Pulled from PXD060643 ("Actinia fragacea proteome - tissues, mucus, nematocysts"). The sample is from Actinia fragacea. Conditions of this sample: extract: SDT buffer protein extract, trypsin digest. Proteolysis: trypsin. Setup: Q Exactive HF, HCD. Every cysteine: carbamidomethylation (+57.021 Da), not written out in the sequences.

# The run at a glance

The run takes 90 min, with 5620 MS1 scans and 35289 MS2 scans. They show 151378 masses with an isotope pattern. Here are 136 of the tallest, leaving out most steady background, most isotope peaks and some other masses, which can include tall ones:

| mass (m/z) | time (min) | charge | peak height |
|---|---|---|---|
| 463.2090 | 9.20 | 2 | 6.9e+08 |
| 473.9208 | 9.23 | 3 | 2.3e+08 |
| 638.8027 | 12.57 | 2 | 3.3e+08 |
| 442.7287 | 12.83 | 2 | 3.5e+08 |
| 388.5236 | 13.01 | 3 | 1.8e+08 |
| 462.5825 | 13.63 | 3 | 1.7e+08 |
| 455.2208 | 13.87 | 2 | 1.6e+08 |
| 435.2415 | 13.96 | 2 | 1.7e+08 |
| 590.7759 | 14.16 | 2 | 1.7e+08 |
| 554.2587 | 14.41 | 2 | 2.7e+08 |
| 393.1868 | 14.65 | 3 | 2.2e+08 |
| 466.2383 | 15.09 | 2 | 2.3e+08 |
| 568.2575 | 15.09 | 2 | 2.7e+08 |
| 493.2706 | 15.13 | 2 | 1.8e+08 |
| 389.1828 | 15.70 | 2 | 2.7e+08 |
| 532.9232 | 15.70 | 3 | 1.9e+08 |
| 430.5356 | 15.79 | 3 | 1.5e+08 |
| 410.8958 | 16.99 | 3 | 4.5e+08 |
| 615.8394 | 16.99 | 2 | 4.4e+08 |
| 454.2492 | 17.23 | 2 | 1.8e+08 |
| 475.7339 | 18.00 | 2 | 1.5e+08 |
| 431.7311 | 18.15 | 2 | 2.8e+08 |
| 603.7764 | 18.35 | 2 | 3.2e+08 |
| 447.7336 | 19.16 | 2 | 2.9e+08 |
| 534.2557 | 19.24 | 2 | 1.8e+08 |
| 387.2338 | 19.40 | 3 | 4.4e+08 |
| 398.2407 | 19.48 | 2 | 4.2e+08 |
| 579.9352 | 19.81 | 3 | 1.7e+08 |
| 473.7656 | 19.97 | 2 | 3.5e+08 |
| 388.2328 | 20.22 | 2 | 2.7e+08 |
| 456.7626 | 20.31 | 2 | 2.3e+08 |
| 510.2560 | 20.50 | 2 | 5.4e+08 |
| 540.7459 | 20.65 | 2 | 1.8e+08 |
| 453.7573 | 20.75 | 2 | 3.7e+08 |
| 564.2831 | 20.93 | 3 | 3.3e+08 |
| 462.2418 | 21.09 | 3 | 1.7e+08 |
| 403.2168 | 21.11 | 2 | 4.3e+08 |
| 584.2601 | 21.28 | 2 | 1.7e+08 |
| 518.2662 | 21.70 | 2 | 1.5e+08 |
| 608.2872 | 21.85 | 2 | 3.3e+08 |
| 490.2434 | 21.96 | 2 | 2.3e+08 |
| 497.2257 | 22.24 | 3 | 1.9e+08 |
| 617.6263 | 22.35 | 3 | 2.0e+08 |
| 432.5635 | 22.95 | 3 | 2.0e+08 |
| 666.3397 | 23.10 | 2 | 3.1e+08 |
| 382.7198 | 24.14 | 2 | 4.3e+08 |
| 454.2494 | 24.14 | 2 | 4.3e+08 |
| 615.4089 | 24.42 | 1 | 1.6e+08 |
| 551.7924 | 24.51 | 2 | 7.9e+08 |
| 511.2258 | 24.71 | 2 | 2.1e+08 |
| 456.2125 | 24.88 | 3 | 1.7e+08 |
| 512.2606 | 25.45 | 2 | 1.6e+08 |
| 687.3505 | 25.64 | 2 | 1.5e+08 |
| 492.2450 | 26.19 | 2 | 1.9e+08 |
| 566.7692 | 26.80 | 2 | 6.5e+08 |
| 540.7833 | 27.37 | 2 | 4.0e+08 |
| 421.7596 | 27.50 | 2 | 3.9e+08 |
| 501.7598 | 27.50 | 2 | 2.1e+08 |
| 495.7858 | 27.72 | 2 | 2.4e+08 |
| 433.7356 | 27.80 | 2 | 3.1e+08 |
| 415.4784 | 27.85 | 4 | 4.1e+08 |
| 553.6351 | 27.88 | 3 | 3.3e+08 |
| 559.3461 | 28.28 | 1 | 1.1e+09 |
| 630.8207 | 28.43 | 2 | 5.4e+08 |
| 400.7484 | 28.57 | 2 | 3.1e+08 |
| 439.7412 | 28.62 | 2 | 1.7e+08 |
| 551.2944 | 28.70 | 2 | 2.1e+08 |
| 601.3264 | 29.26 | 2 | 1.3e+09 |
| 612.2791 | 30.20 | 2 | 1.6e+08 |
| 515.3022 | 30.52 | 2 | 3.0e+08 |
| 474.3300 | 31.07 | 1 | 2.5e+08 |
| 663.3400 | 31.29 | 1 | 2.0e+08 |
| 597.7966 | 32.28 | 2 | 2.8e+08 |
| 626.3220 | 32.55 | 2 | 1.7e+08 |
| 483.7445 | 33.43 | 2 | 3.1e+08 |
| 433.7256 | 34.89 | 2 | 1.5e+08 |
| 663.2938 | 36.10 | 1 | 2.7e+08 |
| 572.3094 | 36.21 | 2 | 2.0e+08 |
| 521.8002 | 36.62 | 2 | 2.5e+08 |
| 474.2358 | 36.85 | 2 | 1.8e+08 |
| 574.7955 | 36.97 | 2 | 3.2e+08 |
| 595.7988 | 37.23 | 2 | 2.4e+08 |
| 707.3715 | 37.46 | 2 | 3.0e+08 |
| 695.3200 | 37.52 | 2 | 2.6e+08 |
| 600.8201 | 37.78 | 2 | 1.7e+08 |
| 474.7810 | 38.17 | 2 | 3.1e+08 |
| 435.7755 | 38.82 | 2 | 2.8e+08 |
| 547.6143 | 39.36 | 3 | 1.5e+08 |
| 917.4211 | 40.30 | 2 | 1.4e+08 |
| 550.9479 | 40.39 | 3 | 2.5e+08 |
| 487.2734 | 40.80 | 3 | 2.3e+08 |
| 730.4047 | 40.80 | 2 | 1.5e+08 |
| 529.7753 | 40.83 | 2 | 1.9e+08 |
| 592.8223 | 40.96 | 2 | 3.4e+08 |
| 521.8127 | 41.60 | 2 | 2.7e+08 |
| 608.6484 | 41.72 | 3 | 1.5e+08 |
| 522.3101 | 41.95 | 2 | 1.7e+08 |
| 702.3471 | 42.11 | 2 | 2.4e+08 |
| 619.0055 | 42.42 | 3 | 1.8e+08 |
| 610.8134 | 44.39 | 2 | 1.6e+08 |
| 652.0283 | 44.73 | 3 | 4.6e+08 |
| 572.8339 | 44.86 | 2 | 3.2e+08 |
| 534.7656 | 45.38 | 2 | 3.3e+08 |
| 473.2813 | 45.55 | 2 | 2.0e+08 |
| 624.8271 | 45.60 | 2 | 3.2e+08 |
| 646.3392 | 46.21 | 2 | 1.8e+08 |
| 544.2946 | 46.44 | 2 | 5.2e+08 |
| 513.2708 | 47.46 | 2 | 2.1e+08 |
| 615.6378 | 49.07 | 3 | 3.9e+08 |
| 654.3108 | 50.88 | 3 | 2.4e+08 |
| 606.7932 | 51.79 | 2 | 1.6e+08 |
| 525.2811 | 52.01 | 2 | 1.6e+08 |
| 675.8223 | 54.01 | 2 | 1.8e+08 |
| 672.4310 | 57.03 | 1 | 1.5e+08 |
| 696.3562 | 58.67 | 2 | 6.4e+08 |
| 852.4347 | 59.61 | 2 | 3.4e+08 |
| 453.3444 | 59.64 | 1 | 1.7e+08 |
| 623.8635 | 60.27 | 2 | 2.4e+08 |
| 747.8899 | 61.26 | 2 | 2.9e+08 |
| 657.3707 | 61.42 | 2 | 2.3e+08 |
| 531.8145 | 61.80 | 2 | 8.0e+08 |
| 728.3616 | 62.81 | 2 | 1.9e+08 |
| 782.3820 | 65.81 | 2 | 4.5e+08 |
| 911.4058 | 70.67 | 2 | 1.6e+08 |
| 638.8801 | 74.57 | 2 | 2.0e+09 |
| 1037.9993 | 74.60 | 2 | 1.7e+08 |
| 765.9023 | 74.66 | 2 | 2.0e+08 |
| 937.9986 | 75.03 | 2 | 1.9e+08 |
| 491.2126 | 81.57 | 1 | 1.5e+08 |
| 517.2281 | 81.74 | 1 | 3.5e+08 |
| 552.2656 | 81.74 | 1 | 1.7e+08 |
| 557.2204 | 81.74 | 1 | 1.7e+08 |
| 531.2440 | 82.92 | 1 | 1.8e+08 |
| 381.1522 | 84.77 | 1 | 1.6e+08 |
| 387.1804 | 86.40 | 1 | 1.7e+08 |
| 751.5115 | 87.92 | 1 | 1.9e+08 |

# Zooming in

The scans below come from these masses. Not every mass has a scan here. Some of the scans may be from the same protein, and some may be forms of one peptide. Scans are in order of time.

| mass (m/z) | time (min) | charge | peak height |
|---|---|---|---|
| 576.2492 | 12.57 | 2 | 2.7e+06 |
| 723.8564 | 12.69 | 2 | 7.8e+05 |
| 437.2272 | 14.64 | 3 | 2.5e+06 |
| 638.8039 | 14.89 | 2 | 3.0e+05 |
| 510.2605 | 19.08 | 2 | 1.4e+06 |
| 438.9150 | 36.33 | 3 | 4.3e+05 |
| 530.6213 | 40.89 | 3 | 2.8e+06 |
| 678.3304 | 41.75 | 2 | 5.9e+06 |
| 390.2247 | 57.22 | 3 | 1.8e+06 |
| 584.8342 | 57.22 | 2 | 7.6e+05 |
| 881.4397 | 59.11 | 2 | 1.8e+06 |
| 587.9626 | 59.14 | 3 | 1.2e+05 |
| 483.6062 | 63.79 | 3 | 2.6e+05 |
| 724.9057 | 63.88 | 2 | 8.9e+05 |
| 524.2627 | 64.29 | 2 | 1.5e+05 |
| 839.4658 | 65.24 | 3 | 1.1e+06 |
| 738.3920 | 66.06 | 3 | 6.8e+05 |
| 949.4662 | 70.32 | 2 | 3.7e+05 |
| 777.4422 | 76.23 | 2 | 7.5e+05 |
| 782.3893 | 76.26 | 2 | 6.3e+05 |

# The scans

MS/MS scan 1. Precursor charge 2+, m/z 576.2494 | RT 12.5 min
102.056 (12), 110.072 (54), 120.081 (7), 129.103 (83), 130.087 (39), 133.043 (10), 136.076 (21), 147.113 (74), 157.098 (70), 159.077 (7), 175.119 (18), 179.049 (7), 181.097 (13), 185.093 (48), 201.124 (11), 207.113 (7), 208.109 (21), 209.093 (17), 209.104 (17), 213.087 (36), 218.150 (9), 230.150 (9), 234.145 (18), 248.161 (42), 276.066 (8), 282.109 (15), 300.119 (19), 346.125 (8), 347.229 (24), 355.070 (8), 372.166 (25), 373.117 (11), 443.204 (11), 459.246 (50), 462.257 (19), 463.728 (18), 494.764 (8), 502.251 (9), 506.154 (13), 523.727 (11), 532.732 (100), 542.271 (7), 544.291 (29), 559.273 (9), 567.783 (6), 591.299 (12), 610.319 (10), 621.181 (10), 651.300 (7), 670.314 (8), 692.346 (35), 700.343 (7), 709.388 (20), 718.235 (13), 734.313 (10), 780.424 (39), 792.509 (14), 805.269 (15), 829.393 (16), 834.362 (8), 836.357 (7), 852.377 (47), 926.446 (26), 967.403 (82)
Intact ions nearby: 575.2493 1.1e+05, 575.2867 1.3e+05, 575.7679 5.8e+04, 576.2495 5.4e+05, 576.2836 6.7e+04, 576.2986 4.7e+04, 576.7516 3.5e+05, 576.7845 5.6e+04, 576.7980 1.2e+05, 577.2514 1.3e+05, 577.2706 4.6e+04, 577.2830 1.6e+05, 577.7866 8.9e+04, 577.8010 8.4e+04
Best hit: SPDCTEDVTK, 99%
Protein: Metabotropic glutamate receptor 8-like (LOC116297229, A0A6P8I172, Actinia tenebrosa)
Identified fragments:
102.056 12 imm. E
110.072 54 none
120.081 7 none
129.103 83 y1-H2O
130.087 39 y1-NH3
133.043 10 imm. C(cam)
136.076 21 none
147.113 74 y1
157.098 70 a2
159.077 7 none
175.119 18 none
179.049 7 none
181.097 13 none
185.093 48 b2
201.124 11 int VT
207.113 7 none
208.109 21 none
209.093 17 none
209.104 17 none
213.087 36 int PD
218.150 9 none
230.150 9 y2-H2O
234.145 18 none
248.161 42 y2
276.066 8 int DC
282.109 15 b3-H2O
300.119 19 b3
346.125 8 int TED
347.229 24 y3
355.070 8 none
372.166 25 none
373.117 11 int PDC
443.204 11 none
459.246 50 none
462.257 19 y4
463.728 18 none
494.764 8 none
502.251 9 none
506.154 13 int DCTE
523.727 11 y9-H2O^2
532.732 100 y9^2
542.271 7 none
544.291 29 none
559.273 9 none
567.783 6 none
591.299 12 y5
610.319 10 none
621.181 10 none
651.300 7 none
670.314 8 none
692.346 35 y6
700.343 7 none
709.388 20 none
718.235 13 int PDCTED
734.313 10 none
780.424 39 none
792.509 14 none
805.269 15 b7
829.393 16 none
834.362 8 y7-H2O
836.357 7 none
852.377 47 y7
926.446 26 none
967.403 82 y8

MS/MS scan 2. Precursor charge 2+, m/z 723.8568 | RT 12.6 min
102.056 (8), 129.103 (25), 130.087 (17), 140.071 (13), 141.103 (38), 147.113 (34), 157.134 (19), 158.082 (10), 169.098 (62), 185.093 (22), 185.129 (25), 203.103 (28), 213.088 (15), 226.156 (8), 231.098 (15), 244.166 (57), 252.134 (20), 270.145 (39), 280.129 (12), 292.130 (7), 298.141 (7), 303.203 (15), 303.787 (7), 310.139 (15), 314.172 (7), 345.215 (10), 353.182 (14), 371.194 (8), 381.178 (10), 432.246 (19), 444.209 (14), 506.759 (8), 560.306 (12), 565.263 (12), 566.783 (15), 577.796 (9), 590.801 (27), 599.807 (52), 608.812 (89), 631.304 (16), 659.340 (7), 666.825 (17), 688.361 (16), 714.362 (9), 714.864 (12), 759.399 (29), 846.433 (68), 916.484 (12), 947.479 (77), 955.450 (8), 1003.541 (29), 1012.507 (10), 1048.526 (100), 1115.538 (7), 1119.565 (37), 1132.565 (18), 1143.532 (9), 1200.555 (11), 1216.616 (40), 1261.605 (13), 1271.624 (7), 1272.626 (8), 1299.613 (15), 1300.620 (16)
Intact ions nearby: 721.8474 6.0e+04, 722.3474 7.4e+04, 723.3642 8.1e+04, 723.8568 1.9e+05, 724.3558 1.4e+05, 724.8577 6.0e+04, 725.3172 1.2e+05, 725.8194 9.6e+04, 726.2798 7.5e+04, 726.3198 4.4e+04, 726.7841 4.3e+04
Best hit: ETPATTSAQQSTPK, 99%
Protein: Ataxin-2 homolog isoform X1 (LOC116288778, A0A6P8H899, Actinia tenebrosa)
Identified fragments:
102.056 8 a1
129.103 25 y1-H2O
130.087 17 y1-NH3
140.071 13 none
141.103 38 int PA-CO
147.113 34 y1
157.134 19 none
158.082 10 none
169.098 62 int PA
185.093 22 none
185.129 25 none
203.103 28 a2
213.088 15 b2-H2O
226.156 8 y2-H2O
231.098 15 b2
244.166 57 y2
252.134 20 int TPA-H2O
270.145 39 int TPA
280.129 12 none
292.130 7 none
298.141 7 none
303.203 15 none
303.787 7 none
310.139 15 b3-H2O
314.172 7 none
345.215 10 y3
353.182 14 none
371.194 8 y7-H2O^2
381.178 10 b4-H2O
432.246 19 y4
444.209 14 none
506.759 8 none
560.306 12 y5
565.263 12 none
566.783 15 none
577.796 9 none
590.801 27 none
599.807 52 y12-H2O^2
608.812 89 y12^2
631.304 16 none
659.340 7 y13^2
666.825 17 none
688.361 16 y6
714.362 9 none
714.864 12 none
759.399 29 y7
846.433 68 y8
916.484 12 none
947.479 77 y9
955.450 8 none
1003.541 29 none
1012.507 10 none
1048.526 100 y10
1115.538 7 none
1119.565 37 y11
1132.565 18 none
1143.532 9 none
1200.555 11 none
1216.616 40 y12
1261.605 13 none
1271.624 7 none
1272.626 8 none
1299.613 15 none
1300.620 16 none

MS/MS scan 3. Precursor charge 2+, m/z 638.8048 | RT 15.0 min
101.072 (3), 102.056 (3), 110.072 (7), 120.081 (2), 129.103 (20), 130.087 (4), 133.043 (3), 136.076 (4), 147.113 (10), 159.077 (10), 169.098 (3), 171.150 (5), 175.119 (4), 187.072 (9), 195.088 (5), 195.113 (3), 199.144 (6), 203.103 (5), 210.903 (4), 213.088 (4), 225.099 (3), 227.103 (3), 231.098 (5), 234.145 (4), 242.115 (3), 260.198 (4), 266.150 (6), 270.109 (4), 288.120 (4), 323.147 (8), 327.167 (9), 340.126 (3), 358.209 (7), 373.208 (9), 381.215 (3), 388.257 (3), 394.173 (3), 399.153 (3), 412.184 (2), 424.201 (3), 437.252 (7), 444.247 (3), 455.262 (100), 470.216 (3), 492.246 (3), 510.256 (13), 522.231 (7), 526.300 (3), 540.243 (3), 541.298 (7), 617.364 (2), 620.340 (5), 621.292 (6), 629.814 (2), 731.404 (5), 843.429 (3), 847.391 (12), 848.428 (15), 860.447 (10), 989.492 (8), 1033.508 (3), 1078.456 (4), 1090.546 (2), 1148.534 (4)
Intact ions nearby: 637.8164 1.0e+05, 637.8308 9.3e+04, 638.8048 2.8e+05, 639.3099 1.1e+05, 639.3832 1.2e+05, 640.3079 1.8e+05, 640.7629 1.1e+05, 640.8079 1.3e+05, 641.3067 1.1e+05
Best hit: DATEENTQQLK, 99%
Protein: COP1-interactive protein 1-like isoform X1 (LOC116296277, A0A6P8HXP3, Actinia tenebrosa)
Identified fragments:
101.072 3 imm. Q
102.056 3 imm. E
110.072 7 none
120.081 2 none
129.103 20 y1-H2O
130.087 4 y1-NH3
133.043 3 none
136.076 4 none
147.113 10 y1
159.077 10 a2
169.098 3 none
171.150 5 none
175.119 4 none
187.072 9 b2
195.088 5 none
195.113 3 none
199.144 6 none
203.103 5 none
210.903 4 none
213.088 4 none
225.099 3 none
227.103 3 none
231.098 5 none
234.145 4 none
242.115 3 none
260.198 4 y2
266.150 6 none
270.109 4 b3-H2O
288.120 4 b3
323.147 8 none
327.167 9 none
340.126 3 none
358.209 7 none
373.208 9 none
381.215 3 none
388.257 3 y3
394.173 3 none
399.153 3 b4-H2O
412.184 2 none
424.201 3 none
437.252 7 none
444.247 3 none
455.262 100 none
470.216 3 none
492.246 3 none
510.256 13 none
522.231 7 none
526.300 3 none
540.243 3 none
541.298 7 none
617.364 2 y5
620.340 5 none
621.292 6 none
629.814 2 none
731.404 5 y6
843.429 3 y7-NH3
847.391 12 none
848.428 15 none
860.447 10 y7
989.492 8 y8
1033.508 3 none
1078.456 4 none
1090.546 2 y9
1148.534 4 none

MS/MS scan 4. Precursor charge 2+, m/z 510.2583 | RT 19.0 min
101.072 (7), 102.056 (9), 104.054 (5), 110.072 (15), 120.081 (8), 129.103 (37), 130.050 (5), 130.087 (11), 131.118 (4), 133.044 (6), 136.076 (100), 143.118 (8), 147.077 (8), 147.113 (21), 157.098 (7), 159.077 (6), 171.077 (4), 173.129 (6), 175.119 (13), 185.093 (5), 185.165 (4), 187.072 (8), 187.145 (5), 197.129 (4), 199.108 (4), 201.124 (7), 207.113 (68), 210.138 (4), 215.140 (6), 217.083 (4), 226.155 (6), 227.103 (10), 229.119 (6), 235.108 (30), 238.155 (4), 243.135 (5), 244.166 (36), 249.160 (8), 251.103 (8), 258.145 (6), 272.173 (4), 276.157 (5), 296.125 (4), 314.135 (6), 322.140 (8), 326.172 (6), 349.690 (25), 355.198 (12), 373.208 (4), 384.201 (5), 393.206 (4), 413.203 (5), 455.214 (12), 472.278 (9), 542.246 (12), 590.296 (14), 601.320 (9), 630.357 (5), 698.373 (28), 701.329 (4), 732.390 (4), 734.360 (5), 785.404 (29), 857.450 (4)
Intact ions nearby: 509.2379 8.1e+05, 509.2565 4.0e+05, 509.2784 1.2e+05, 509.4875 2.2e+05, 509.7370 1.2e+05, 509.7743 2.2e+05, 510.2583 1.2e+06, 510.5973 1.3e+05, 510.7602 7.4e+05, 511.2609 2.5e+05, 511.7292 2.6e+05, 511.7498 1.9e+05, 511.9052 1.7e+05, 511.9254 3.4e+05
Best hit: AYSPEVEPK, 99%
Protein: Metabotropic glutamate receptor 8-like (LOC116297229, A0A6P8I172, Actinia tenebrosa)
Identified fragments:
101.072 7 none
102.056 9 imm. E
104.054 5 none
110.072 15 none
120.081 8 none
129.103 37 y1-H2O
130.050 5 none
130.087 11 y1-NH3
131.118 4 none
133.044 6 none
136.076 100 imm. Y
143.118 8 none
147.077 8 none
147.113 21 y1
157.098 7 int SP-CO
159.077 6 none
171.077 4 none
173.129 6 none
175.119 13 none
185.093 5 int SP
185.165 4 none
187.072 8 none
187.145 5 none
197.129 4 none
199.108 4 int PE-CO
201.124 7 int EV-CO
207.113 68 a2
210.138 4 none
215.140 6 none
217.083 4 none
226.155 6 y2-H2O
227.103 10 int PE
229.119 6 int EV
235.108 30 b2
238.155 4 none
243.135 5 none
244.166 36 y2
249.160 8 none
251.103 8 int YS
258.145 6 none
272.173 4 none
276.157 5 none
296.125 4 int SPE-H2O
314.135 6 int SPE
322.140 8 b3
326.172 6 int PEV
349.690 25 y6^2
355.198 12 y3-H2O
373.208 4 y3
384.201 5 y7-H2O^2
393.206 4 y7^2
413.203 5 int SPEV
455.214 12 int PEVE
472.278 9 y4
542.246 12 none
590.296 14 none
601.320 9 y5
630.357 5 none
698.373 28 y6
701.329 4 none
732.390 4 none
734.360 5 none
785.404 29 y7
857.450 4 none

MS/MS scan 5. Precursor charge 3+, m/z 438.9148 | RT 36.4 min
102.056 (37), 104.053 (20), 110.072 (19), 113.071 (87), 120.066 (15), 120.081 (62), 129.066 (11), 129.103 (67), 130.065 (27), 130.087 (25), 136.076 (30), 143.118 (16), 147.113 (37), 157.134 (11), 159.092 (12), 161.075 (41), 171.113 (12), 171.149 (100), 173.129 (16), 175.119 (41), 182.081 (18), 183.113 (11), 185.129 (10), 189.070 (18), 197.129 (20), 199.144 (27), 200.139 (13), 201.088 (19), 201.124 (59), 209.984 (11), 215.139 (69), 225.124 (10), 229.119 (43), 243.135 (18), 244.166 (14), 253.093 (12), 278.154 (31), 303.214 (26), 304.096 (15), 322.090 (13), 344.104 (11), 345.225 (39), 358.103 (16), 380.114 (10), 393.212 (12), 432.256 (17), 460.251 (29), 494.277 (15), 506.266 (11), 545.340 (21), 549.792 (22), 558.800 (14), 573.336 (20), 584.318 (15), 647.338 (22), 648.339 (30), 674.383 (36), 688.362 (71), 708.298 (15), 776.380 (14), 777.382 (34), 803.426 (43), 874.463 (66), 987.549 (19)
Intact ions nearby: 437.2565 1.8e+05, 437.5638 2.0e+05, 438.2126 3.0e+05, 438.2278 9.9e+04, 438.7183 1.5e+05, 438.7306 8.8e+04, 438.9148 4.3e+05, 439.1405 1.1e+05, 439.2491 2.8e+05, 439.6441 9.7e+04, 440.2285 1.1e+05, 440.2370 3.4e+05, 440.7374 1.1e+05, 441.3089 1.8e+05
Best hit: VVELAEELEKR, 99%
Protein: COP1-interactive protein 1-like isoform X1 (LOC116296277, A0A6P8HXP3, Actinia tenebrosa)
Identified fragments:
102.056 37 imm. E
104.053 20 none
110.072 19 none
113.071 87 none
120.066 15 none
120.081 62 none
129.066 11 none
129.103 67 none
130.065 27 none
130.087 25 none
136.076 30 none
143.118 16 none
147.113 37 none
157.134 11 none
159.092 12 none
161.075 41 none
171.113 12 none
171.149 100 a2
173.129 16 none
175.119 41 y1
182.081 18 none
183.113 11 none
185.129 10 none
189.070 18 none
197.129 20 none
199.144 27 b2
200.139 13 none
201.088 19 none
201.124 59 none
209.984 11 none
215.139 69 none
225.124 10 none
229.119 43 none
243.135 18 none
244.166 14 none
253.093 12 none
278.154 31 none
303.214 26 y2
304.096 15 none
322.090 13 none
344.104 11 none
345.225 39 none
358.103 16 none
380.114 10 none
393.212 12 y6-H2O^2
432.256 17 y3
460.251 29 none
494.277 15 y8^2
506.266 11 none
545.340 21 y4
549.792 22 y9-H2O^2
558.800 14 y9^2
573.336 20 none
584.318 15 none
647.338 22 none
648.339 30 none
674.383 36 y5
688.362 71 none
708.298 15 none
776.380 14 none
777.382 34 none
803.426 43 y6
874.463 66 y7
987.549 19 y8

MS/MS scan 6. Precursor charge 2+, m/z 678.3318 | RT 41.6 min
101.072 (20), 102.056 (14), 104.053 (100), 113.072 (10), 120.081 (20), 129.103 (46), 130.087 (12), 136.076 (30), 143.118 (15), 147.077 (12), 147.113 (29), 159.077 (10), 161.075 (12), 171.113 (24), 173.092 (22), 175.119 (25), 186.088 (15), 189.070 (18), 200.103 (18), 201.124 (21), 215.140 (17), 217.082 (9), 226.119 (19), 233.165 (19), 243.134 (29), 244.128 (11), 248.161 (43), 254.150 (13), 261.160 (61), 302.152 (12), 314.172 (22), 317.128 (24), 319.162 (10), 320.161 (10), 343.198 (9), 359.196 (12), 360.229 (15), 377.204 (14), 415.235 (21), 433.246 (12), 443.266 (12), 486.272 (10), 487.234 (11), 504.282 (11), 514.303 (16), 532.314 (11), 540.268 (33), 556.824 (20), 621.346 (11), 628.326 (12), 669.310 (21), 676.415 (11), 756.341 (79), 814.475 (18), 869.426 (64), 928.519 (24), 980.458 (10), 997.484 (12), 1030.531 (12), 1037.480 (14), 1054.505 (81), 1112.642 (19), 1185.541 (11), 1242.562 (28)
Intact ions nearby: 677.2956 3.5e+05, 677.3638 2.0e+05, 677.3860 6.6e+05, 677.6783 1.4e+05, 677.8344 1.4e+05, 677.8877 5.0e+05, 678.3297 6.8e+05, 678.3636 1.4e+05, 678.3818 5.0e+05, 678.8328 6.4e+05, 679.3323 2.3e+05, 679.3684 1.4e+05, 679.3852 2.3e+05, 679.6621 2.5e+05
Best hit: LGMGQLSEYETK, 99%
Protein: Malate dehydrogenase (LOC116287870, A0A6P8H4G2, Actinia tenebrosa)
Identified fragments:
101.072 20 imm. Q
102.056 14 imm. E
104.053 100 imm. M
113.072 10 none
120.081 20 none
129.103 46 y1-H2O
130.087 12 y1-NH3
136.076 30 imm. Y
143.118 15 a2
147.077 12 none
147.113 29 y1
159.077 10 none
161.075 12 int GM-CO
171.113 24 b2
173.092 22 none
175.119 25 none
186.088 15 int GQ
189.070 18 int GM
200.103 18 none
201.124 21 int LS
215.140 17 none
217.082 9 int SE
226.119 19 none
233.165 19 none
243.134 29 none
244.128 11 none
248.161 43 y2
254.150 13 none
261.160 61 none
302.152 12 b3
314.172 22 none
317.128 24 int MGQ
319.162 10 none
320.161 10 none
343.198 9 none
359.196 12 y3-H2O
360.229 15 none
377.204 14 y3
415.235 21 none
433.246 12 none
443.266 12 none
486.272 10 none
487.234 11 b5
504.282 11 none
514.303 16 none
532.314 11 none
540.268 33 y4
556.824 20 none
621.346 11 none
628.326 12 none
669.310 21 y5
676.415 11 none
756.341 79 y6
814.475 18 none
869.426 64 y7
928.519 24 none
980.458 10 y8-NH3
997.484 12 y8
1030.531 12 none
1037.480 14 y9-NH3
1054.505 81 y9
1112.642 19 none
1185.541 11 y10
1242.562 28 y11

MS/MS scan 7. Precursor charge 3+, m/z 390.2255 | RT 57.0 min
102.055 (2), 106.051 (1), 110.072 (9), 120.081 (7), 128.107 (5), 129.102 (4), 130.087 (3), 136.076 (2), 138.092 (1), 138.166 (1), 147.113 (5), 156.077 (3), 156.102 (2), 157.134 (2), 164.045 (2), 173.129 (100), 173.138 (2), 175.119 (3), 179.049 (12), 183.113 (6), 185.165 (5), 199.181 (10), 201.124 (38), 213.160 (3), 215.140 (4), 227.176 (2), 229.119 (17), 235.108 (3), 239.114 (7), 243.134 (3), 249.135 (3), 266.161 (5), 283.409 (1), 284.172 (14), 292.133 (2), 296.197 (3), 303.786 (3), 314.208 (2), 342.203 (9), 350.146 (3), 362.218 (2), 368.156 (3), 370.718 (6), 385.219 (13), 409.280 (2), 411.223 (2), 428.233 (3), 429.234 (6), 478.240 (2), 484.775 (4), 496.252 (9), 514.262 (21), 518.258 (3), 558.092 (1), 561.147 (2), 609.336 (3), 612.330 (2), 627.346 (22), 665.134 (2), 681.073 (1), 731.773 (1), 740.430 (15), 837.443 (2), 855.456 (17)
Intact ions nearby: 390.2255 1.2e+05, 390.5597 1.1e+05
Best hit: SLLDLIETHK, 99%
Protein: Metabotropic glutamate receptor 8-like (LOC116297229, A0A6P8I172, Actinia tenebrosa)
Identified fragments:
102.055 2 imm. E
106.051 1 none
110.072 9 imm. H
120.081 7 none
128.107 5 none
129.102 4 y1-H2O
130.087 3 y1-NH3
136.076 2 none
138.092 1 none
138.166 1 none
147.113 5 y1
156.077 3 none
156.102 2 none
157.134 2 none
164.045 2 none
173.129 100 a2
173.138 2 none
175.119 3 none
179.049 12 none
183.113 6 b2-H2O
185.165 5 none
199.181 10 int LL-CO
201.124 38 b2
213.160 3 none
215.140 4 int IE-CO
227.176 2 int LL
229.119 17 int LD
235.108 3 none
239.114 7 int TH
243.134 3 int IE
249.135 3 none
266.161 5 y2-H2O
283.409 1 none
284.172 14 y2
292.133 2 none
296.197 3 b3-H2O
303.786 3 none
314.208 2 b3
342.203 9 int LLD
350.146 3 int ETH-H2O
362.218 2 none
368.156 3 int ETH
370.718 6 y6^2
385.219 13 y3
409.280 2 none
411.223 2 b4-H2O
428.233 3 y7^2
429.234 6 b4
478.240 2 none
484.775 4 y8^2
496.252 9 y4-H2O
514.262 21 y4
518.258 3 none
558.092 1 none
561.147 2 none
609.336 3 y5-H2O
612.330 2 none
627.346 22 y5
665.134 2 none
681.073 1 none
731.773 1 none
740.430 15 y6
837.443 2 y7-H2O
855.456 17 y7

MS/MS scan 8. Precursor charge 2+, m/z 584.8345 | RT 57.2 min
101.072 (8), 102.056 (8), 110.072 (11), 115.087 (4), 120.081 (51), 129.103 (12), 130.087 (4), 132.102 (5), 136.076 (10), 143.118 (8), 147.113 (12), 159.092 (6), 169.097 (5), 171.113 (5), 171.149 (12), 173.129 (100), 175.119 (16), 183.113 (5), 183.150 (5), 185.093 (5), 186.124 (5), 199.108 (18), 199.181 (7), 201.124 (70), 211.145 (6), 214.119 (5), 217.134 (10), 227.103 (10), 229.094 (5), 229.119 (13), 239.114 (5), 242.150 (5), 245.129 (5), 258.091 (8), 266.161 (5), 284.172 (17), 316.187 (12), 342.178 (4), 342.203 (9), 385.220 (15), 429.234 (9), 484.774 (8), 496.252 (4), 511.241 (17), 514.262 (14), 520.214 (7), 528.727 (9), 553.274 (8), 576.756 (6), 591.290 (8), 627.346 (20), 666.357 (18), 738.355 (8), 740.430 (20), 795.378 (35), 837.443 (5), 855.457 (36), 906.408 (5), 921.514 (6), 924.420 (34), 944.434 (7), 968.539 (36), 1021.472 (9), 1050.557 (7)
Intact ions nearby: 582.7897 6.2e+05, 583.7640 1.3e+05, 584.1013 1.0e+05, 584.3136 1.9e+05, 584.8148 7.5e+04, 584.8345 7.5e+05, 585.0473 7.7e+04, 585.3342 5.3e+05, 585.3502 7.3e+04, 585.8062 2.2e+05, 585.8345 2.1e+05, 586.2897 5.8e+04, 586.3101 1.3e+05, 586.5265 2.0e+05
Same neutral mass as scan 7, at another charge and at about the same time. Recurring here: scan 7's y1, y2, y3, y4, y5, y6, y7 and y8^2.
Best hit: SLLDLIETHK, 99%
Protein: Metabotropic glutamate receptor 8-like (LOC116297229, A0A6P8I172, Actinia tenebrosa)
Identified fragments:
101.072 8 none
102.056 8 imm. E
110.072 11 imm. H
115.087 4 none
120.081 51 none
129.103 12 y1-H2O
130.087 4 y1-NH3
132.102 5 none
136.076 10 none
143.118 8 none
147.113 12 y1
159.092 6 none
169.097 5 none
171.113 5 none
171.149 12 none
173.129 100 a2
175.119 16 none
183.113 5 b2-H2O
183.150 5 none
185.093 5 none
186.124 5 none
199.108 18 none
199.181 7 none
201.124 70 b2
211.145 6 none
214.119 5 none
217.134 10 none
227.103 10 none
229.094 5 none
229.119 13 int LD
239.114 5 int TH
242.150 5 none
245.129 5 none
258.091 8 none
266.161 5 y2-H2O
284.172 17 y2
316.187 12 none
342.178 4 none
342.203 9 int LLD
385.220 15 y3
429.234 9 b4
484.774 8 y8^2
496.252 4 y4-H2O
511.241 17 none
514.262 14 y4
520.214 7 none
528.727 9 none
553.274 8 none
576.756 6 none
591.290 8 none
627.346 20 y5
666.357 18 none
738.355 8 none
740.430 20 y6
795.378 35 none
837.443 5 y7-H2O
855.457 36 y7
906.408 5 none
921.514 6 none
924.420 34 none
944.434 7 none
968.539 36 y8
1021.472 9 none
1050.557 7 none

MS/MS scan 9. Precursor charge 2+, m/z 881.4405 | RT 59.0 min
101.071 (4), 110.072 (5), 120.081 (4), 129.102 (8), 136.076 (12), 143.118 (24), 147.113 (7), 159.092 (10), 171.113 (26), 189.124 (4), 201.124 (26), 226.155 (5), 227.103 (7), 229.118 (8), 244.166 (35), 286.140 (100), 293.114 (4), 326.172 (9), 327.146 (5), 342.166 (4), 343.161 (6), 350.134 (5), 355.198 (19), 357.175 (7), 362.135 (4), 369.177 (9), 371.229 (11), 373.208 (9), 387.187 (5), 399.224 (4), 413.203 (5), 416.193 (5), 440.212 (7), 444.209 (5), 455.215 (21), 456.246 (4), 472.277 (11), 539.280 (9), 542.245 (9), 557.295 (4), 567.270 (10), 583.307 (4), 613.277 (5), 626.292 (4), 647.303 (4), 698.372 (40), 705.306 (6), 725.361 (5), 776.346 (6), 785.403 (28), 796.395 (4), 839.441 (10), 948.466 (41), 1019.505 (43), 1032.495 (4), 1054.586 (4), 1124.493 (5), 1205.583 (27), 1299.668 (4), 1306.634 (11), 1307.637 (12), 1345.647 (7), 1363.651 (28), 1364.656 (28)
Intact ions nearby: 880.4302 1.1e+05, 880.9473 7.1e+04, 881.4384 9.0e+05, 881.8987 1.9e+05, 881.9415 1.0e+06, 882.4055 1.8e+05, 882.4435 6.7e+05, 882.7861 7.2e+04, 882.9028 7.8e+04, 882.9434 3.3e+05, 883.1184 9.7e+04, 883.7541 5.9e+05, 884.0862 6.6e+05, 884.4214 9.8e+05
Against scan 4, the neutral mass is about 742.36 Da heavier. Recurring here: that scan's y1, y2, y3, y4, y6 and y7.
Best hit: AVDIGTWAYSPEVEPK, 99%
Protein: Metabotropic glutamate receptor 8-like (LOC116297229, A0A6P8I172, Actinia tenebrosa)
Identified fragments:
101.071 4 none
110.072 5 none
120.081 4 none
129.102 8 y1-H2O
136.076 12 imm. Y
143.118 24 a2
147.113 7 y1
159.092 10 imm. W
171.113 26 b2
189.124 4 none
201.124 26 int DI-CO
226.155 5 y2-H2O
227.103 7 int PE
229.118 8 int DI
244.166 35 y2
286.140 100 b3
293.114 4 none
326.172 9 int PEV
327.146 5 none
342.166 4 none
343.161 6 none
350.134 5 none
355.198 19 y3-H2O
357.175 7 none
362.135 4 none
369.177 9 none
371.229 11 a4
373.208 9 y3
387.187 5 int DIGT
399.224 4 b4
413.203 5 int SPEV
416.193 5 int GTWA
440.212 7 none
444.209 5 none
455.215 21 int PEVE
456.246 4 b5
472.277 11 y4
539.280 9 b6-H2O
542.245 9 none
557.295 4 b6
567.270 10 none
583.307 4 y5-H2O
613.277 5 none
626.292 4 none
647.303 4 none
698.372 40 y6
705.306 6 none
725.361 5 b7-H2O
776.346 6 none
785.403 28 y7
796.395 4 none
839.441 10 none
948.466 41 y8
1019.505 43 y9
1032.495 4 none
1054.586 4 none
1124.493 5 none
1205.583 27 y10
1299.668 4 none
1306.634 11 y11
1307.637 12 y11 iso1
1345.647 7 y12-H2O
1363.651 28 y12
1364.656 28 y12 iso1

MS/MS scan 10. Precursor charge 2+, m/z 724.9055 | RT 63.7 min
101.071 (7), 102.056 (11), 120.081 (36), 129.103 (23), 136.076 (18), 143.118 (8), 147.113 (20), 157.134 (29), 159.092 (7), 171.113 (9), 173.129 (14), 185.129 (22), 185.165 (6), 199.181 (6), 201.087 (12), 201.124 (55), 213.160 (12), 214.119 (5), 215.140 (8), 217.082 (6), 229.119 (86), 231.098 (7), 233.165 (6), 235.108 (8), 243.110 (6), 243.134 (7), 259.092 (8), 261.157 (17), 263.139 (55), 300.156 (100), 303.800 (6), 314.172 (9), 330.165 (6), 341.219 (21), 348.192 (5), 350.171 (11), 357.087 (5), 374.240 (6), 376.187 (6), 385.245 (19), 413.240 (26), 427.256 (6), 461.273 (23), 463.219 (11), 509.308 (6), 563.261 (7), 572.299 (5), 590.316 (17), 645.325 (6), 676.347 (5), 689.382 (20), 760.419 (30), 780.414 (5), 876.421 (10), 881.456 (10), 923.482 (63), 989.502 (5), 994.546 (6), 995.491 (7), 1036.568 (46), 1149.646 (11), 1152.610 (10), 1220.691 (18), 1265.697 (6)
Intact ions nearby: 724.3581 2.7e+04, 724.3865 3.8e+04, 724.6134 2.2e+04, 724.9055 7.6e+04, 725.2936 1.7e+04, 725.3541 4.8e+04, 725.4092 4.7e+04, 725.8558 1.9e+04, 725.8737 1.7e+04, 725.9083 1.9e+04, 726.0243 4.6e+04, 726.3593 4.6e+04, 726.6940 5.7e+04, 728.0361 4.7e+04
Best hit: VEAIIYAVESINK, 99%
Protein: Metabotropic glutamate receptor 8-like (LOC116297229, A0A6P8I172, Actinia tenebrosa)
Identified fragments:
101.071 7 none
102.056 11 imm. E
120.081 36 none
129.103 23 y1-H2O
136.076 18 imm. Y
143.118 8 int AV-CO
147.113 20 y1
157.134 29 int AI-CO
159.092 7 none
171.113 9 int AV
173.129 14 none
185.129 22 int AI
185.165 6 none
199.181 6 none
201.087 12 int EA
201.124 55 a2
213.160 12 none
214.119 5 none
215.140 8 none
217.082 6 int ES
229.119 86 b2
231.098 7 none
233.165 6 none
235.108 8 int YA
243.110 6 none
243.134 7 none
259.092 8 none
261.157 17 y2
263.139 55 none
300.156 100 b3
303.800 6 none
314.172 9 int EAI
330.165 6 int ESI
341.219 21 none
348.192 5 int IYA
350.171 11 none
357.087 5 none
374.240 6 y3
376.187 6 none
385.245 19 a4
413.240 26 b4
427.256 6 int EAII
461.273 23 y4
463.219 11 int YAVE
509.308 6 none
563.261 7 none
572.299 5 y5-H2O
590.316 17 y5
645.325 6 none
676.347 5 none
689.382 20 b6
760.419 30 b7
780.414 5 none
876.421 10 none
881.456 10 none
923.482 63 y8
989.502 5 none
994.546 6 none
995.491 7 none
1036.568 46 y9
1149.646 11 y10
1152.610 10 none
1220.691 18 y11
1265.697 6 none

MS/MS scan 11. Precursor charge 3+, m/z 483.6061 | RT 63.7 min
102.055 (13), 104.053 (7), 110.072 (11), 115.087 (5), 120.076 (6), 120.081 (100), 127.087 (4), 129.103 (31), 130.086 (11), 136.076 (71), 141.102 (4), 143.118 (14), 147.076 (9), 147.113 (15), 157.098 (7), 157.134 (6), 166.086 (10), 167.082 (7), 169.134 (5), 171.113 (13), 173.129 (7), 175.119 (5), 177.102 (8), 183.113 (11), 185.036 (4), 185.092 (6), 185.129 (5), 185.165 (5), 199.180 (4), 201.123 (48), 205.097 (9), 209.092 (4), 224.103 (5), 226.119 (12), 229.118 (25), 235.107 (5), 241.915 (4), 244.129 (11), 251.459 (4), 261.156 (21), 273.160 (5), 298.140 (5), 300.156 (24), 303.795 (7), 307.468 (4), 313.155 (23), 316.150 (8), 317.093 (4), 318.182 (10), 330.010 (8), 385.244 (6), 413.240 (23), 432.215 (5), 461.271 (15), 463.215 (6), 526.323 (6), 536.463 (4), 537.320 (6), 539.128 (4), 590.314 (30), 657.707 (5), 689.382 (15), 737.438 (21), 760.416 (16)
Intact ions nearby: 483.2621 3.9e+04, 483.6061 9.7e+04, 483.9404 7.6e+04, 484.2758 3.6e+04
Same neutral mass as scan 10, in a different charge state and at about the same time. Shared peaks include that scan's b2, b3, b4, b6, y1, y2, y4 and y5.
Best hit: VEAIIYAVESINK, 99%
Protein: Metabotropic glutamate receptor 8-like (LOC116297229, A0A6P8I172, Actinia tenebrosa)
Identified fragments:
102.055 13 imm. E
104.053 7 none
110.072 11 none
115.087 5 none
120.076 6 none
120.081 100 none
127.087 4 none
129.103 31 y1-H2O
130.086 11 y1-NH3
136.076 71 imm. Y
141.102 4 none
143.118 14 int AV-CO
147.076 9 none
147.113 15 y1
157.098 7 none
157.134 6 int AI-CO
166.086 10 none
167.082 7 none
169.134 5 none
171.113 13 int AV
173.129 7 none
175.119 5 none
177.102 8 none
183.113 11 none
185.036 4 none
185.092 6 none
185.129 5 int AI
185.165 5 none
199.180 4 none
201.123 48 a2
205.097 9 none
209.092 4 none
224.103 5 none
226.119 12 none
229.118 25 b2
235.107 5 int YA
241.915 4 none
244.129 11 y2-NH3
251.459 4 none
261.156 21 y2
273.160 5 none
298.140 5 int VES-H2O
300.156 24 b3
303.795 7 none
307.468 4 none
313.155 23 none
316.150 8 int VES
317.093 4 none
318.182 10 none
330.010 8 none
385.244 6 a4
413.240 23 b4
432.215 5 none
461.271 15 y4
463.215 6 int YAVE
526.323 6 b5
536.463 4 none
537.320 6 none
539.128 4 none
590.314 30 y5
657.707 5 none
689.382 15 b6
737.438 21 none
760.416 16 none

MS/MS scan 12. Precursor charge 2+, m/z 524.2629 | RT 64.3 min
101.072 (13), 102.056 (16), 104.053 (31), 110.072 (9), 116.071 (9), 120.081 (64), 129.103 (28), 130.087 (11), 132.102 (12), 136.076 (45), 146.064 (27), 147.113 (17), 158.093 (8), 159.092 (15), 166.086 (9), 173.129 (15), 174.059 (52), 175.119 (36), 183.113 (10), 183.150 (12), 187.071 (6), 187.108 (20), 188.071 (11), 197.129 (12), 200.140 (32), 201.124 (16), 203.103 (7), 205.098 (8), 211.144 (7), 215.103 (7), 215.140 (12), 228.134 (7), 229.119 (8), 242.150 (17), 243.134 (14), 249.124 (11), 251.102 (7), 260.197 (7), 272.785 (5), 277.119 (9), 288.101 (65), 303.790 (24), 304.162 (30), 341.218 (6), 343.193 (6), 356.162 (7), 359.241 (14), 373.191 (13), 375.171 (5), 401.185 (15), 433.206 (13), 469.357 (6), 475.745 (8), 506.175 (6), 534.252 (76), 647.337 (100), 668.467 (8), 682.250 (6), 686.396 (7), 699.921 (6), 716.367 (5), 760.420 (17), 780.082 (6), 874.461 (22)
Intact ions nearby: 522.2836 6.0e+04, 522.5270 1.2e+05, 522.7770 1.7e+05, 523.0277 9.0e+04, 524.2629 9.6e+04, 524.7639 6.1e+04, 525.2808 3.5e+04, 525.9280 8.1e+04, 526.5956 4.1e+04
Best hit: (ac)-MNILTEER, 99%
Protein: Phosphoserine phosphatase (LOC116296211, A0A6P8HXD5, Actinia tenebrosa)
Identified fragments:
101.072 13 none
102.056 16 imm. E
104.053 31 imm. M
110.072 9 none
116.071 9 none
120.081 64 none
129.103 28 none
130.087 11 none
132.102 12 none
136.076 45 none
146.064 27 a1
147.113 17 none
158.093 8 y1-NH3
159.092 15 none
166.086 9 none
173.129 15 none
174.059 52 b1
175.119 36 y1
183.113 10 none
183.150 12 none
187.071 6 none
187.108 20 none
188.071 11 none
197.129 12 int LT-H2O
200.140 32 int NI-CO
201.124 16 none
203.103 7 none
205.098 8 none
211.144 7 none
215.103 7 none
215.140 12 int LT
228.134 7 int NI
229.119 8 none
242.150 17 none
243.134 14 none
249.124 11 none
251.102 7 none
260.197 7 none
272.785 5 none
277.119 9 none
288.101 65 b2
303.790 24 none
304.162 30 y2
341.218 6 int NIL
343.193 6 none
356.162 7 none
359.241 14 none
373.191 13 a3
375.171 5 none
401.185 15 b3
433.206 13 y3
469.357 6 none
475.745 8 none
506.175 6 none
534.252 76 y4
647.337 100 y5
668.467 8 none
682.250 6 none
686.396 7 none
699.921 6 none
716.367 5 none
760.420 17 y6
780.082 6 none
874.461 22 y7

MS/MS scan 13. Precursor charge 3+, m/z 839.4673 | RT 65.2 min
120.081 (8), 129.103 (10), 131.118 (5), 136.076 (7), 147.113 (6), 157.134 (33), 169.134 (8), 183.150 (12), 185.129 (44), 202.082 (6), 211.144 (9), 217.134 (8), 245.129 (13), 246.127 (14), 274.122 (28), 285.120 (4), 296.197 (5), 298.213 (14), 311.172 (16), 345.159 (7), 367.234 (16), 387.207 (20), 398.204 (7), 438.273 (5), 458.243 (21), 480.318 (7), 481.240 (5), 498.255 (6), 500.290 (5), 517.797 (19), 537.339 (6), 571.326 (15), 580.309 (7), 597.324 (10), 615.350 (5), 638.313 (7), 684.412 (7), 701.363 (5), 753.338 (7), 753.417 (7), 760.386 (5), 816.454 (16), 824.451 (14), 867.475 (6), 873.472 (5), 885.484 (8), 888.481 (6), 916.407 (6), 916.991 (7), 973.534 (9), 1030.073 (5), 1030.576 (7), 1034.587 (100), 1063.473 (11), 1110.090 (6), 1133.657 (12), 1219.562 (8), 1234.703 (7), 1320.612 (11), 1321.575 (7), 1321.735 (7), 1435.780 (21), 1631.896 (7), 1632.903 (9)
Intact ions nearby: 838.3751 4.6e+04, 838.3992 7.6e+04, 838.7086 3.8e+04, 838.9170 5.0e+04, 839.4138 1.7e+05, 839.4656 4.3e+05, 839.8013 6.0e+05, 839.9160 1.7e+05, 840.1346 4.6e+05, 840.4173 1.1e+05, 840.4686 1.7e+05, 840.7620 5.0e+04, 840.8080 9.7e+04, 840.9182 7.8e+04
Best hit: AIICIISNPVNSTVPIASEVYKK, 99%
Protein: Malate dehydrogenase (LOC116287870, A0A6P8H4G2, Actinia tenebrosa)
Identified fragments:
120.081 8 none
129.103 10 y1-H2O
131.118 5 none
136.076 7 imm. Y
147.113 6 y1
157.134 33 a2
169.134 8 none
183.150 12 int PI-CO
185.129 44 b2
202.082 6 int SN
211.144 9 int PI
217.134 8 none
245.129 13 none
246.127 14 int IC-CO
274.122 28 int IC
285.120 4 none
296.197 5 none
298.213 14 b3
311.172 16 int NPV
345.159 7 none
367.234 16 none
387.207 20 int IIC
398.204 7 int SNPV
438.273 5 y3
458.243 21 b4
480.318 7 none
481.240 5 none
498.255 6 int PIASE
500.290 5 int IICI
517.797 19 y9^2
537.339 6 y4
571.326 15 b5
580.309 7 none
597.324 10 int PIASEV
615.350 5 none
638.313 7 none
684.412 7 b6
701.363 5 none
753.338 7 none
753.417 7 y6
760.386 5 none
816.454 16 y15^2
824.451 14 y7
867.475 6 b8-H2O
873.472 5 y16^2
885.484 8 b8
888.481 6 none
916.407 6 none
916.991 7 y17^2
973.534 9 y18^2
1030.073 5 y19^2
1030.576 7 y19^2 iso1
1034.587 100 y9
1063.473 11 none
1110.090 6 y20^2
1133.657 12 y10
1219.562 8 none
1234.703 7 y11
1320.612 11 none
1321.575 7 none
1321.735 7 y12
1435.780 21 y13
1631.896 7 y15
1632.903 9 y15 iso1

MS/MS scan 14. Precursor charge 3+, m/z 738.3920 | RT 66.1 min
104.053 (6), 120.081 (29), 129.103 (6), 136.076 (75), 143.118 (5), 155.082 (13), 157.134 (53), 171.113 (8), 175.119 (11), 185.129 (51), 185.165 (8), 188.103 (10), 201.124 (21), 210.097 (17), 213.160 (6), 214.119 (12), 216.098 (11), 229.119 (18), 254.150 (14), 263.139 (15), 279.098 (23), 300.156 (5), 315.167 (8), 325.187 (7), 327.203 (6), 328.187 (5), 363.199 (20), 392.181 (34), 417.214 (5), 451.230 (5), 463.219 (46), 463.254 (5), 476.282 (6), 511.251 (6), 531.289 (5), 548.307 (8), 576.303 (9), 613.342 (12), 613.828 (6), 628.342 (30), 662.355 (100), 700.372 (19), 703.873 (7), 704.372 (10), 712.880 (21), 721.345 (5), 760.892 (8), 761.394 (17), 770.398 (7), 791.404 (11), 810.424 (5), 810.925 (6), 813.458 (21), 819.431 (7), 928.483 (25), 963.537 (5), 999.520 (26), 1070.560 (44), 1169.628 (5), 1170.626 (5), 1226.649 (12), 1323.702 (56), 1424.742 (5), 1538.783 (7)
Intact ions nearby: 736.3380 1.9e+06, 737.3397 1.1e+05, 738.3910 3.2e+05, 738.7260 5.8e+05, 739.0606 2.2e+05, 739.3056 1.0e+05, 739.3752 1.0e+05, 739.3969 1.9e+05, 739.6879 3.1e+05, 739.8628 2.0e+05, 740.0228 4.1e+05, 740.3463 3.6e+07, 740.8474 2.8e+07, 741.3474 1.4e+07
Best hit: ALYDIVNTPGVAADLSHISTR, 99%
Protein: Malate dehydrogenase (LOC116287870, A0A6P8H4G2, Actinia tenebrosa)
Identified fragments:
104.053 6 none
120.081 29 none
129.103 6 none
136.076 75 imm. Y
143.118 5 int VA-CO
155.082 13 int PG
157.134 53 a2
171.113 8 int VA
175.119 11 y1
185.129 51 b2
185.165 8 int IV-CO
188.103 10 int NT-CO
201.124 21 int LS
210.097 17 none
213.160 6 int IV
214.119 12 int VN
216.098 11 int NT
229.119 18 int DI
254.150 14 int PGV
263.139 15 none
279.098 23 int YD
300.156 5 int ADL
315.167 8 int VNT
325.187 7 int PGVA
327.203 6 int IVN
328.187 5 int DIV
363.199 20 y3
392.181 34 int LYD
417.214 5 none
451.230 5 none
463.219 46 b4
463.254 5 none
476.282 6 y4
511.251 6 int PGVAAD
531.289 5 none
548.307 8 a5
576.303 9 b5
613.342 12 y5
613.828 6 y12^2
628.342 30 none
662.355 100 y13^2
700.372 19 y6
703.873 7 y14-H2O^2
704.372 10 y14-H2O^2 iso1
712.880 21 y14^2
721.345 5 none
760.892 8 y15-H2O^2
761.394 17 y15-NH3^2
770.398 7 none
791.404 11 none
810.424 5 y16-H2O^2
810.925 6 y16-NH3^2
813.458 21 y7
819.431 7 y16^2
928.483 25 y8
963.537 5 none
999.520 26 y9
1070.560 44 y10
1169.628 5 y11
1170.626 5 y11 iso1
1226.649 12 y12
1323.702 56 y13
1424.742 5 y14
1538.783 7 y15

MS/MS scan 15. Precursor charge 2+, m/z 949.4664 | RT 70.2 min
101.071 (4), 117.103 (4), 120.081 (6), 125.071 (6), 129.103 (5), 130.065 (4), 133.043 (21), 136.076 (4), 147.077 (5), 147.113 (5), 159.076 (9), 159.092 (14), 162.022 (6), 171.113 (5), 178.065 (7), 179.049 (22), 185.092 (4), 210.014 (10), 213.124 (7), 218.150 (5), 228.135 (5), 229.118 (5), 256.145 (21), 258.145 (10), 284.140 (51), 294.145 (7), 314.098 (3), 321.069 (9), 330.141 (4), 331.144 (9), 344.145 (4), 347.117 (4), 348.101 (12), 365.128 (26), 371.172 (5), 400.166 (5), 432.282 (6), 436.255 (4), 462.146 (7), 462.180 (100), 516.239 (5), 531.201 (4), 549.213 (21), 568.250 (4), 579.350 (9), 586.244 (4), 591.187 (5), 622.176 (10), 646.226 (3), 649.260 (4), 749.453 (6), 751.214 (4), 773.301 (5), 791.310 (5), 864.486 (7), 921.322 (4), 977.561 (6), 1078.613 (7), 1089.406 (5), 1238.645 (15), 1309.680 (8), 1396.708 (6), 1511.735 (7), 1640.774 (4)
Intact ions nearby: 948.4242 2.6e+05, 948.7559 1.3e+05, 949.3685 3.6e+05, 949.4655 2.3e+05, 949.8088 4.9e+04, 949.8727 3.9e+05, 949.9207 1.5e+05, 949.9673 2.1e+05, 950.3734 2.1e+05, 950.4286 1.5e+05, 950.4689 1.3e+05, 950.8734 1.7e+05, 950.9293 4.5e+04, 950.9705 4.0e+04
Best hit: SAVEDSACTIDAVFTIAK, 99%
Protein: Metabotropic glutamate receptor 8-like (LOC116297229, A0A6P8I172, Actinia tenebrosa)
Identified fragments:
101.071 4 none
117.103 4 none
120.081 6 imm. F
125.071 6 none
129.103 5 y1-H2O
130.065 4 none
133.043 21 imm. C(cam)
136.076 4 none
147.077 5 none
147.113 5 y1
159.076 9 b2
159.092 14 none
162.022 6 none
171.113 5 none
178.065 7 none
179.049 22 none
185.092 4 none
210.014 10 none
213.124 7 none
218.150 5 y2
228.135 5 none
229.118 5 none
256.145 21 none
258.145 10 b3
284.140 51 none
294.145 7 none
314.098 3 none
321.069 9 none
330.141 4 none
331.144 9 none
344.145 4 none
347.117 4 none
348.101 12 none
365.128 26 none
371.172 5 none
400.166 5 none
432.282 6 y4
436.255 4 none
462.146 7 none
462.180 100 none
516.239 5 none
531.201 4 none
549.213 21 none
568.250 4 none
579.350 9 y5
586.244 4 none
591.187 5 none
622.176 10 none
646.226 3 none
649.260 4 none
749.453 6 y7
751.214 4 none
773.301 5 none
791.310 5 none
864.486 7 y8
921.322 4 none
977.561 6 y9
1078.613 7 y10
1089.406 5 none
1238.645 15 y11
1309.680 8 y12
1396.708 6 y13
1511.735 7 y14
1640.774 4 y15

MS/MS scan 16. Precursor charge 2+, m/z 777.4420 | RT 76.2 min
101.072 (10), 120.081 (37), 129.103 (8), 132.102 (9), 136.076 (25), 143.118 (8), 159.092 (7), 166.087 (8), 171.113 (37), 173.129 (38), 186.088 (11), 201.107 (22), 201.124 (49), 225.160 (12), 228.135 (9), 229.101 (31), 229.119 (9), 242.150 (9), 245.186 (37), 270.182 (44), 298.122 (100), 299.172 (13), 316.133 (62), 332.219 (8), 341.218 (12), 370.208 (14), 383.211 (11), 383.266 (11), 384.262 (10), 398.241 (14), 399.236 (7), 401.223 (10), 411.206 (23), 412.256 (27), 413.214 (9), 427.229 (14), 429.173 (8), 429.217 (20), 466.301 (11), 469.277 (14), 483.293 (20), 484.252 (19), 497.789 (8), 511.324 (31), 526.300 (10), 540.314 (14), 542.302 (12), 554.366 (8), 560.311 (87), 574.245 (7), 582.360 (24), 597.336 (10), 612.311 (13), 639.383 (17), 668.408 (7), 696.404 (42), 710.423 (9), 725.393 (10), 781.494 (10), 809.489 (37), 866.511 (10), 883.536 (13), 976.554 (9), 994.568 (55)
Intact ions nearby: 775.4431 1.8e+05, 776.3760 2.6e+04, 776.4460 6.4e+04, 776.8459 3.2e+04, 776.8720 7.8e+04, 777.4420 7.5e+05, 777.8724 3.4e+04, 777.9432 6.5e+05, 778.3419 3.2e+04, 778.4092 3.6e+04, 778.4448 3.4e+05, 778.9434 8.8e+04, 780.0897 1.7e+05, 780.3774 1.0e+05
Best hit: VAVLGAAGGIGQPMSLL, 99%
Protein: Malate dehydrogenase (LOC116287870, A0A6P8H4G2, Actinia tenebrosa)
Identified fragments:
101.072 10 imm. Q
120.081 37 none
129.103 8 none
132.102 9 y1
136.076 25 none
143.118 8 a2
159.092 7 none
166.087 8 none
171.113 37 b2
173.129 38 none
186.088 11 int AGG
201.107 22 none
201.124 49 none
225.160 12 none
228.135 9 int GGI
229.101 31 none
229.119 9 none
242.150 9 int LGA
245.186 37 y2
270.182 44 b3
298.122 100 int PMS-H2O
299.172 13 int IGQ
316.133 62 int PMS
332.219 8 y3
341.218 12 int AVLG
370.208 14 none
383.211 11 none
383.266 11 b4
384.262 10 none
398.241 14 none
399.236 7 none
401.223 10 none
411.206 23 none
412.256 27 none
413.214 9 none
427.229 14 none
429.173 8 none
429.217 20 int PMSL
466.301 11 none
469.277 14 none
483.293 20 none
484.252 19 none
497.789 8 none
511.324 31 b6
526.300 10 none
540.314 14 none
542.302 12 y5-H2O
554.366 8 a7
560.311 87 y5
574.245 7 none
582.360 24 b7
597.336 10 none
612.311 13 none
639.383 17 b8
668.408 7 a9
696.404 42 b9
710.423 9 none
725.393 10 none
781.494 10 a10
809.489 37 b10
866.511 10 b11
883.536 13 none
976.554 9 b12-H2O
994.568 55 b12

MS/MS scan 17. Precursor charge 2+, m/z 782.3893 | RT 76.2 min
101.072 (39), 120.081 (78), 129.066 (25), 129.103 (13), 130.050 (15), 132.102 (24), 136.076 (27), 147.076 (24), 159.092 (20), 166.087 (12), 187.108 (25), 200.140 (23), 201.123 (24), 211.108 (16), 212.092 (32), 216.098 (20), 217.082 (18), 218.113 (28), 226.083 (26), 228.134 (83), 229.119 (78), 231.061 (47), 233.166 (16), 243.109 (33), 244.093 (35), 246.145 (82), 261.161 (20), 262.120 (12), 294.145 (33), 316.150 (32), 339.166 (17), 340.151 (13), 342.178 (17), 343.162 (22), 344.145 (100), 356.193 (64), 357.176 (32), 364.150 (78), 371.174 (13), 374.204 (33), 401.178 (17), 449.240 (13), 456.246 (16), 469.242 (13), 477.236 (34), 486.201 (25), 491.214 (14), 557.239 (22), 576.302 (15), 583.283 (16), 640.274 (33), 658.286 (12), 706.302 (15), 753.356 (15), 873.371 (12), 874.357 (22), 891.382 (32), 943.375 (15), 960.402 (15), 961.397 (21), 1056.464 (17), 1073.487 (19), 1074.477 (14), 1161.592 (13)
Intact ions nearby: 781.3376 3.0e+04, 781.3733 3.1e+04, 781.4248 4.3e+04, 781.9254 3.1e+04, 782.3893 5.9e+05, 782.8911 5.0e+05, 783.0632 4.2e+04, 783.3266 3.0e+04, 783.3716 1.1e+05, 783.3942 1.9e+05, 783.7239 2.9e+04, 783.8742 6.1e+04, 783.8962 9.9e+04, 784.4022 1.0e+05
Best hit: DDLFNTNASIVQNL, 99%
Protein: Malate dehydrogenase (LOC116287870, A0A6P8H4G2, Actinia tenebrosa)
Identified fragments:
101.072 39 imm. Q
120.081 78 imm. F
129.066 25 none
129.103 13 none
130.050 15 none
132.102 24 y1
136.076 27 none
147.076 24 none
159.092 20 none
166.087 12 none
187.108 25 none
200.140 23 none
201.123 24 none
211.108 16 none
212.092 32 none
216.098 20 none
217.082 18 none
218.113 28 none
226.083 26 none
228.134 83 y2-H2O
229.119 78 y2-NH3
231.061 47 b2
233.166 16 none
243.109 33 none
244.093 35 none
246.145 82 y2
261.161 20 none
262.120 12 none
294.145 33 none
316.150 32 a3
339.166 17 none
340.151 13 none
342.178 17 int VQN
343.162 22 none
344.145 100 b3
356.193 64 y3-H2O
357.176 32 y3-NH3
364.150 78 none
371.174 13 none
374.204 33 y3
401.178 17 int NTNA
449.240 13 none
456.246 16 y4-NH3
469.242 13 none
477.236 34 none
486.201 25 none
491.214 14 b4
557.239 22 none
576.302 15 none
583.283 16 none
640.274 33 none
658.286 12 none
706.302 15 b6
753.356 15 none
873.371 12 b8-H2O
874.357 22 b8-NH3
891.382 32 b8
943.375 15 none
960.402 15 b9-H2O
961.397 21 b9-NH3
1056.464 17 none
1073.487 19 b10-H2O
1074.477 14 b10-NH3
1161.592 13 none

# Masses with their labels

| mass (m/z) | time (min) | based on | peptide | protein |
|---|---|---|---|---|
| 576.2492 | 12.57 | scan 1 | SPDCTEDVTK | Metabotropic glutamate receptor 8-like (A0A6P8I172) |
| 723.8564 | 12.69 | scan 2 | ETPATTSAQQSTPK | Ataxin-2 homolog isoform X1 (A0A6P8H899) |
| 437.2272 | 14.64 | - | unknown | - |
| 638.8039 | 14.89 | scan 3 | DATEENTQQLK | COP1-interactive protein 1-like isoform X1 (A0A6P8HXP3) |
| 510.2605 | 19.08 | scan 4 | AYSPEVEPK | Metabotropic glutamate receptor 8-like (A0A6P8I172) |
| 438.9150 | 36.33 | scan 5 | VVELAEELEKR | COP1-interactive protein 1-like isoform X1 (A0A6P8HXP3) |
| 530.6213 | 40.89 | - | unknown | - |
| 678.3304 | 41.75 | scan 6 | LGMGQLSEYETK | Malate dehydrogenase (A0A6P8H4G2) |
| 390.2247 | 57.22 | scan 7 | SLLDLIETHK | Metabotropic glutamate receptor 8-like (A0A6P8I172) |
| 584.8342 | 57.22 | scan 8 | SLLDLIETHK | Metabotropic glutamate receptor 8-like (A0A6P8I172) |
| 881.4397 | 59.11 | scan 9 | AVDIGTWAYSPEVEPK | Metabotropic glutamate receptor 8-like (A0A6P8I172) |
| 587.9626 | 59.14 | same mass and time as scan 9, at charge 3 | AVDIGTWAYSPEVEPK | Metabotropic glutamate receptor 8-like (A0A6P8I172) |
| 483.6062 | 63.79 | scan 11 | VEAIIYAVESINK | Metabotropic glutamate receptor 8-like (A0A6P8I172) |
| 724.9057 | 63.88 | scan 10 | VEAIIYAVESINK | Metabotropic glutamate receptor 8-like (A0A6P8I172) |
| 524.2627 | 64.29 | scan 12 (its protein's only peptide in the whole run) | (ac)-MNILTEER | Phosphoserine phosphatase (A0A6P8HXD5) (rests on one peptide) |
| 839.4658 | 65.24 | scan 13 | AIICIISNPVNSTVPIASEVYKK | Malate dehydrogenase (A0A6P8H4G2) |
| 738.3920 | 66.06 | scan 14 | ALYDIVNTPGVAADLSHISTR | Malate dehydrogenase (A0A6P8H4G2) |
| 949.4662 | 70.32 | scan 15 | SAVEDSACTIDAVFTIAK | Metabotropic glutamate receptor 8-like (A0A6P8I172) |
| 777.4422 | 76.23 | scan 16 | VAVLGAAGGIGQPMSLL | Malate dehydrogenase (A0A6P8H4G2) |
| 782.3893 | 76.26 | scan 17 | DDLFNTNASIVQNL | Malate dehydrogenase (A0A6P8H4G2) |

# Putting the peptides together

- Scans 1, 4, 7, 8, 9, 10, 11 and 15: 6 peptides of Metabotropic glutamate receptor 8-like (LOC116297229, A0A6P8I172, Actinia tenebrosa). These scans cover residues 78-90, 116-125, 390-407, 418-427 and 481-496 of its 893 residues.
- Scans 3 and 5: 2 peptides of COP1-interactive protein 1-like isoform X1 (LOC116296277, A0A6P8HXP3, Actinia tenebrosa). These scans cover residues 998-1008 and 1359-1369 of its 1872 residues.
- Scans 6, 13, 14, 16 and 17: 5 peptides of Malate dehydrogenase (LOC116287870, A0A6P8H4G2, Actinia tenebrosa). These scans cover residues 32-48, 59-79, 116-129, 140-162 and 308-319 of its 341 residues.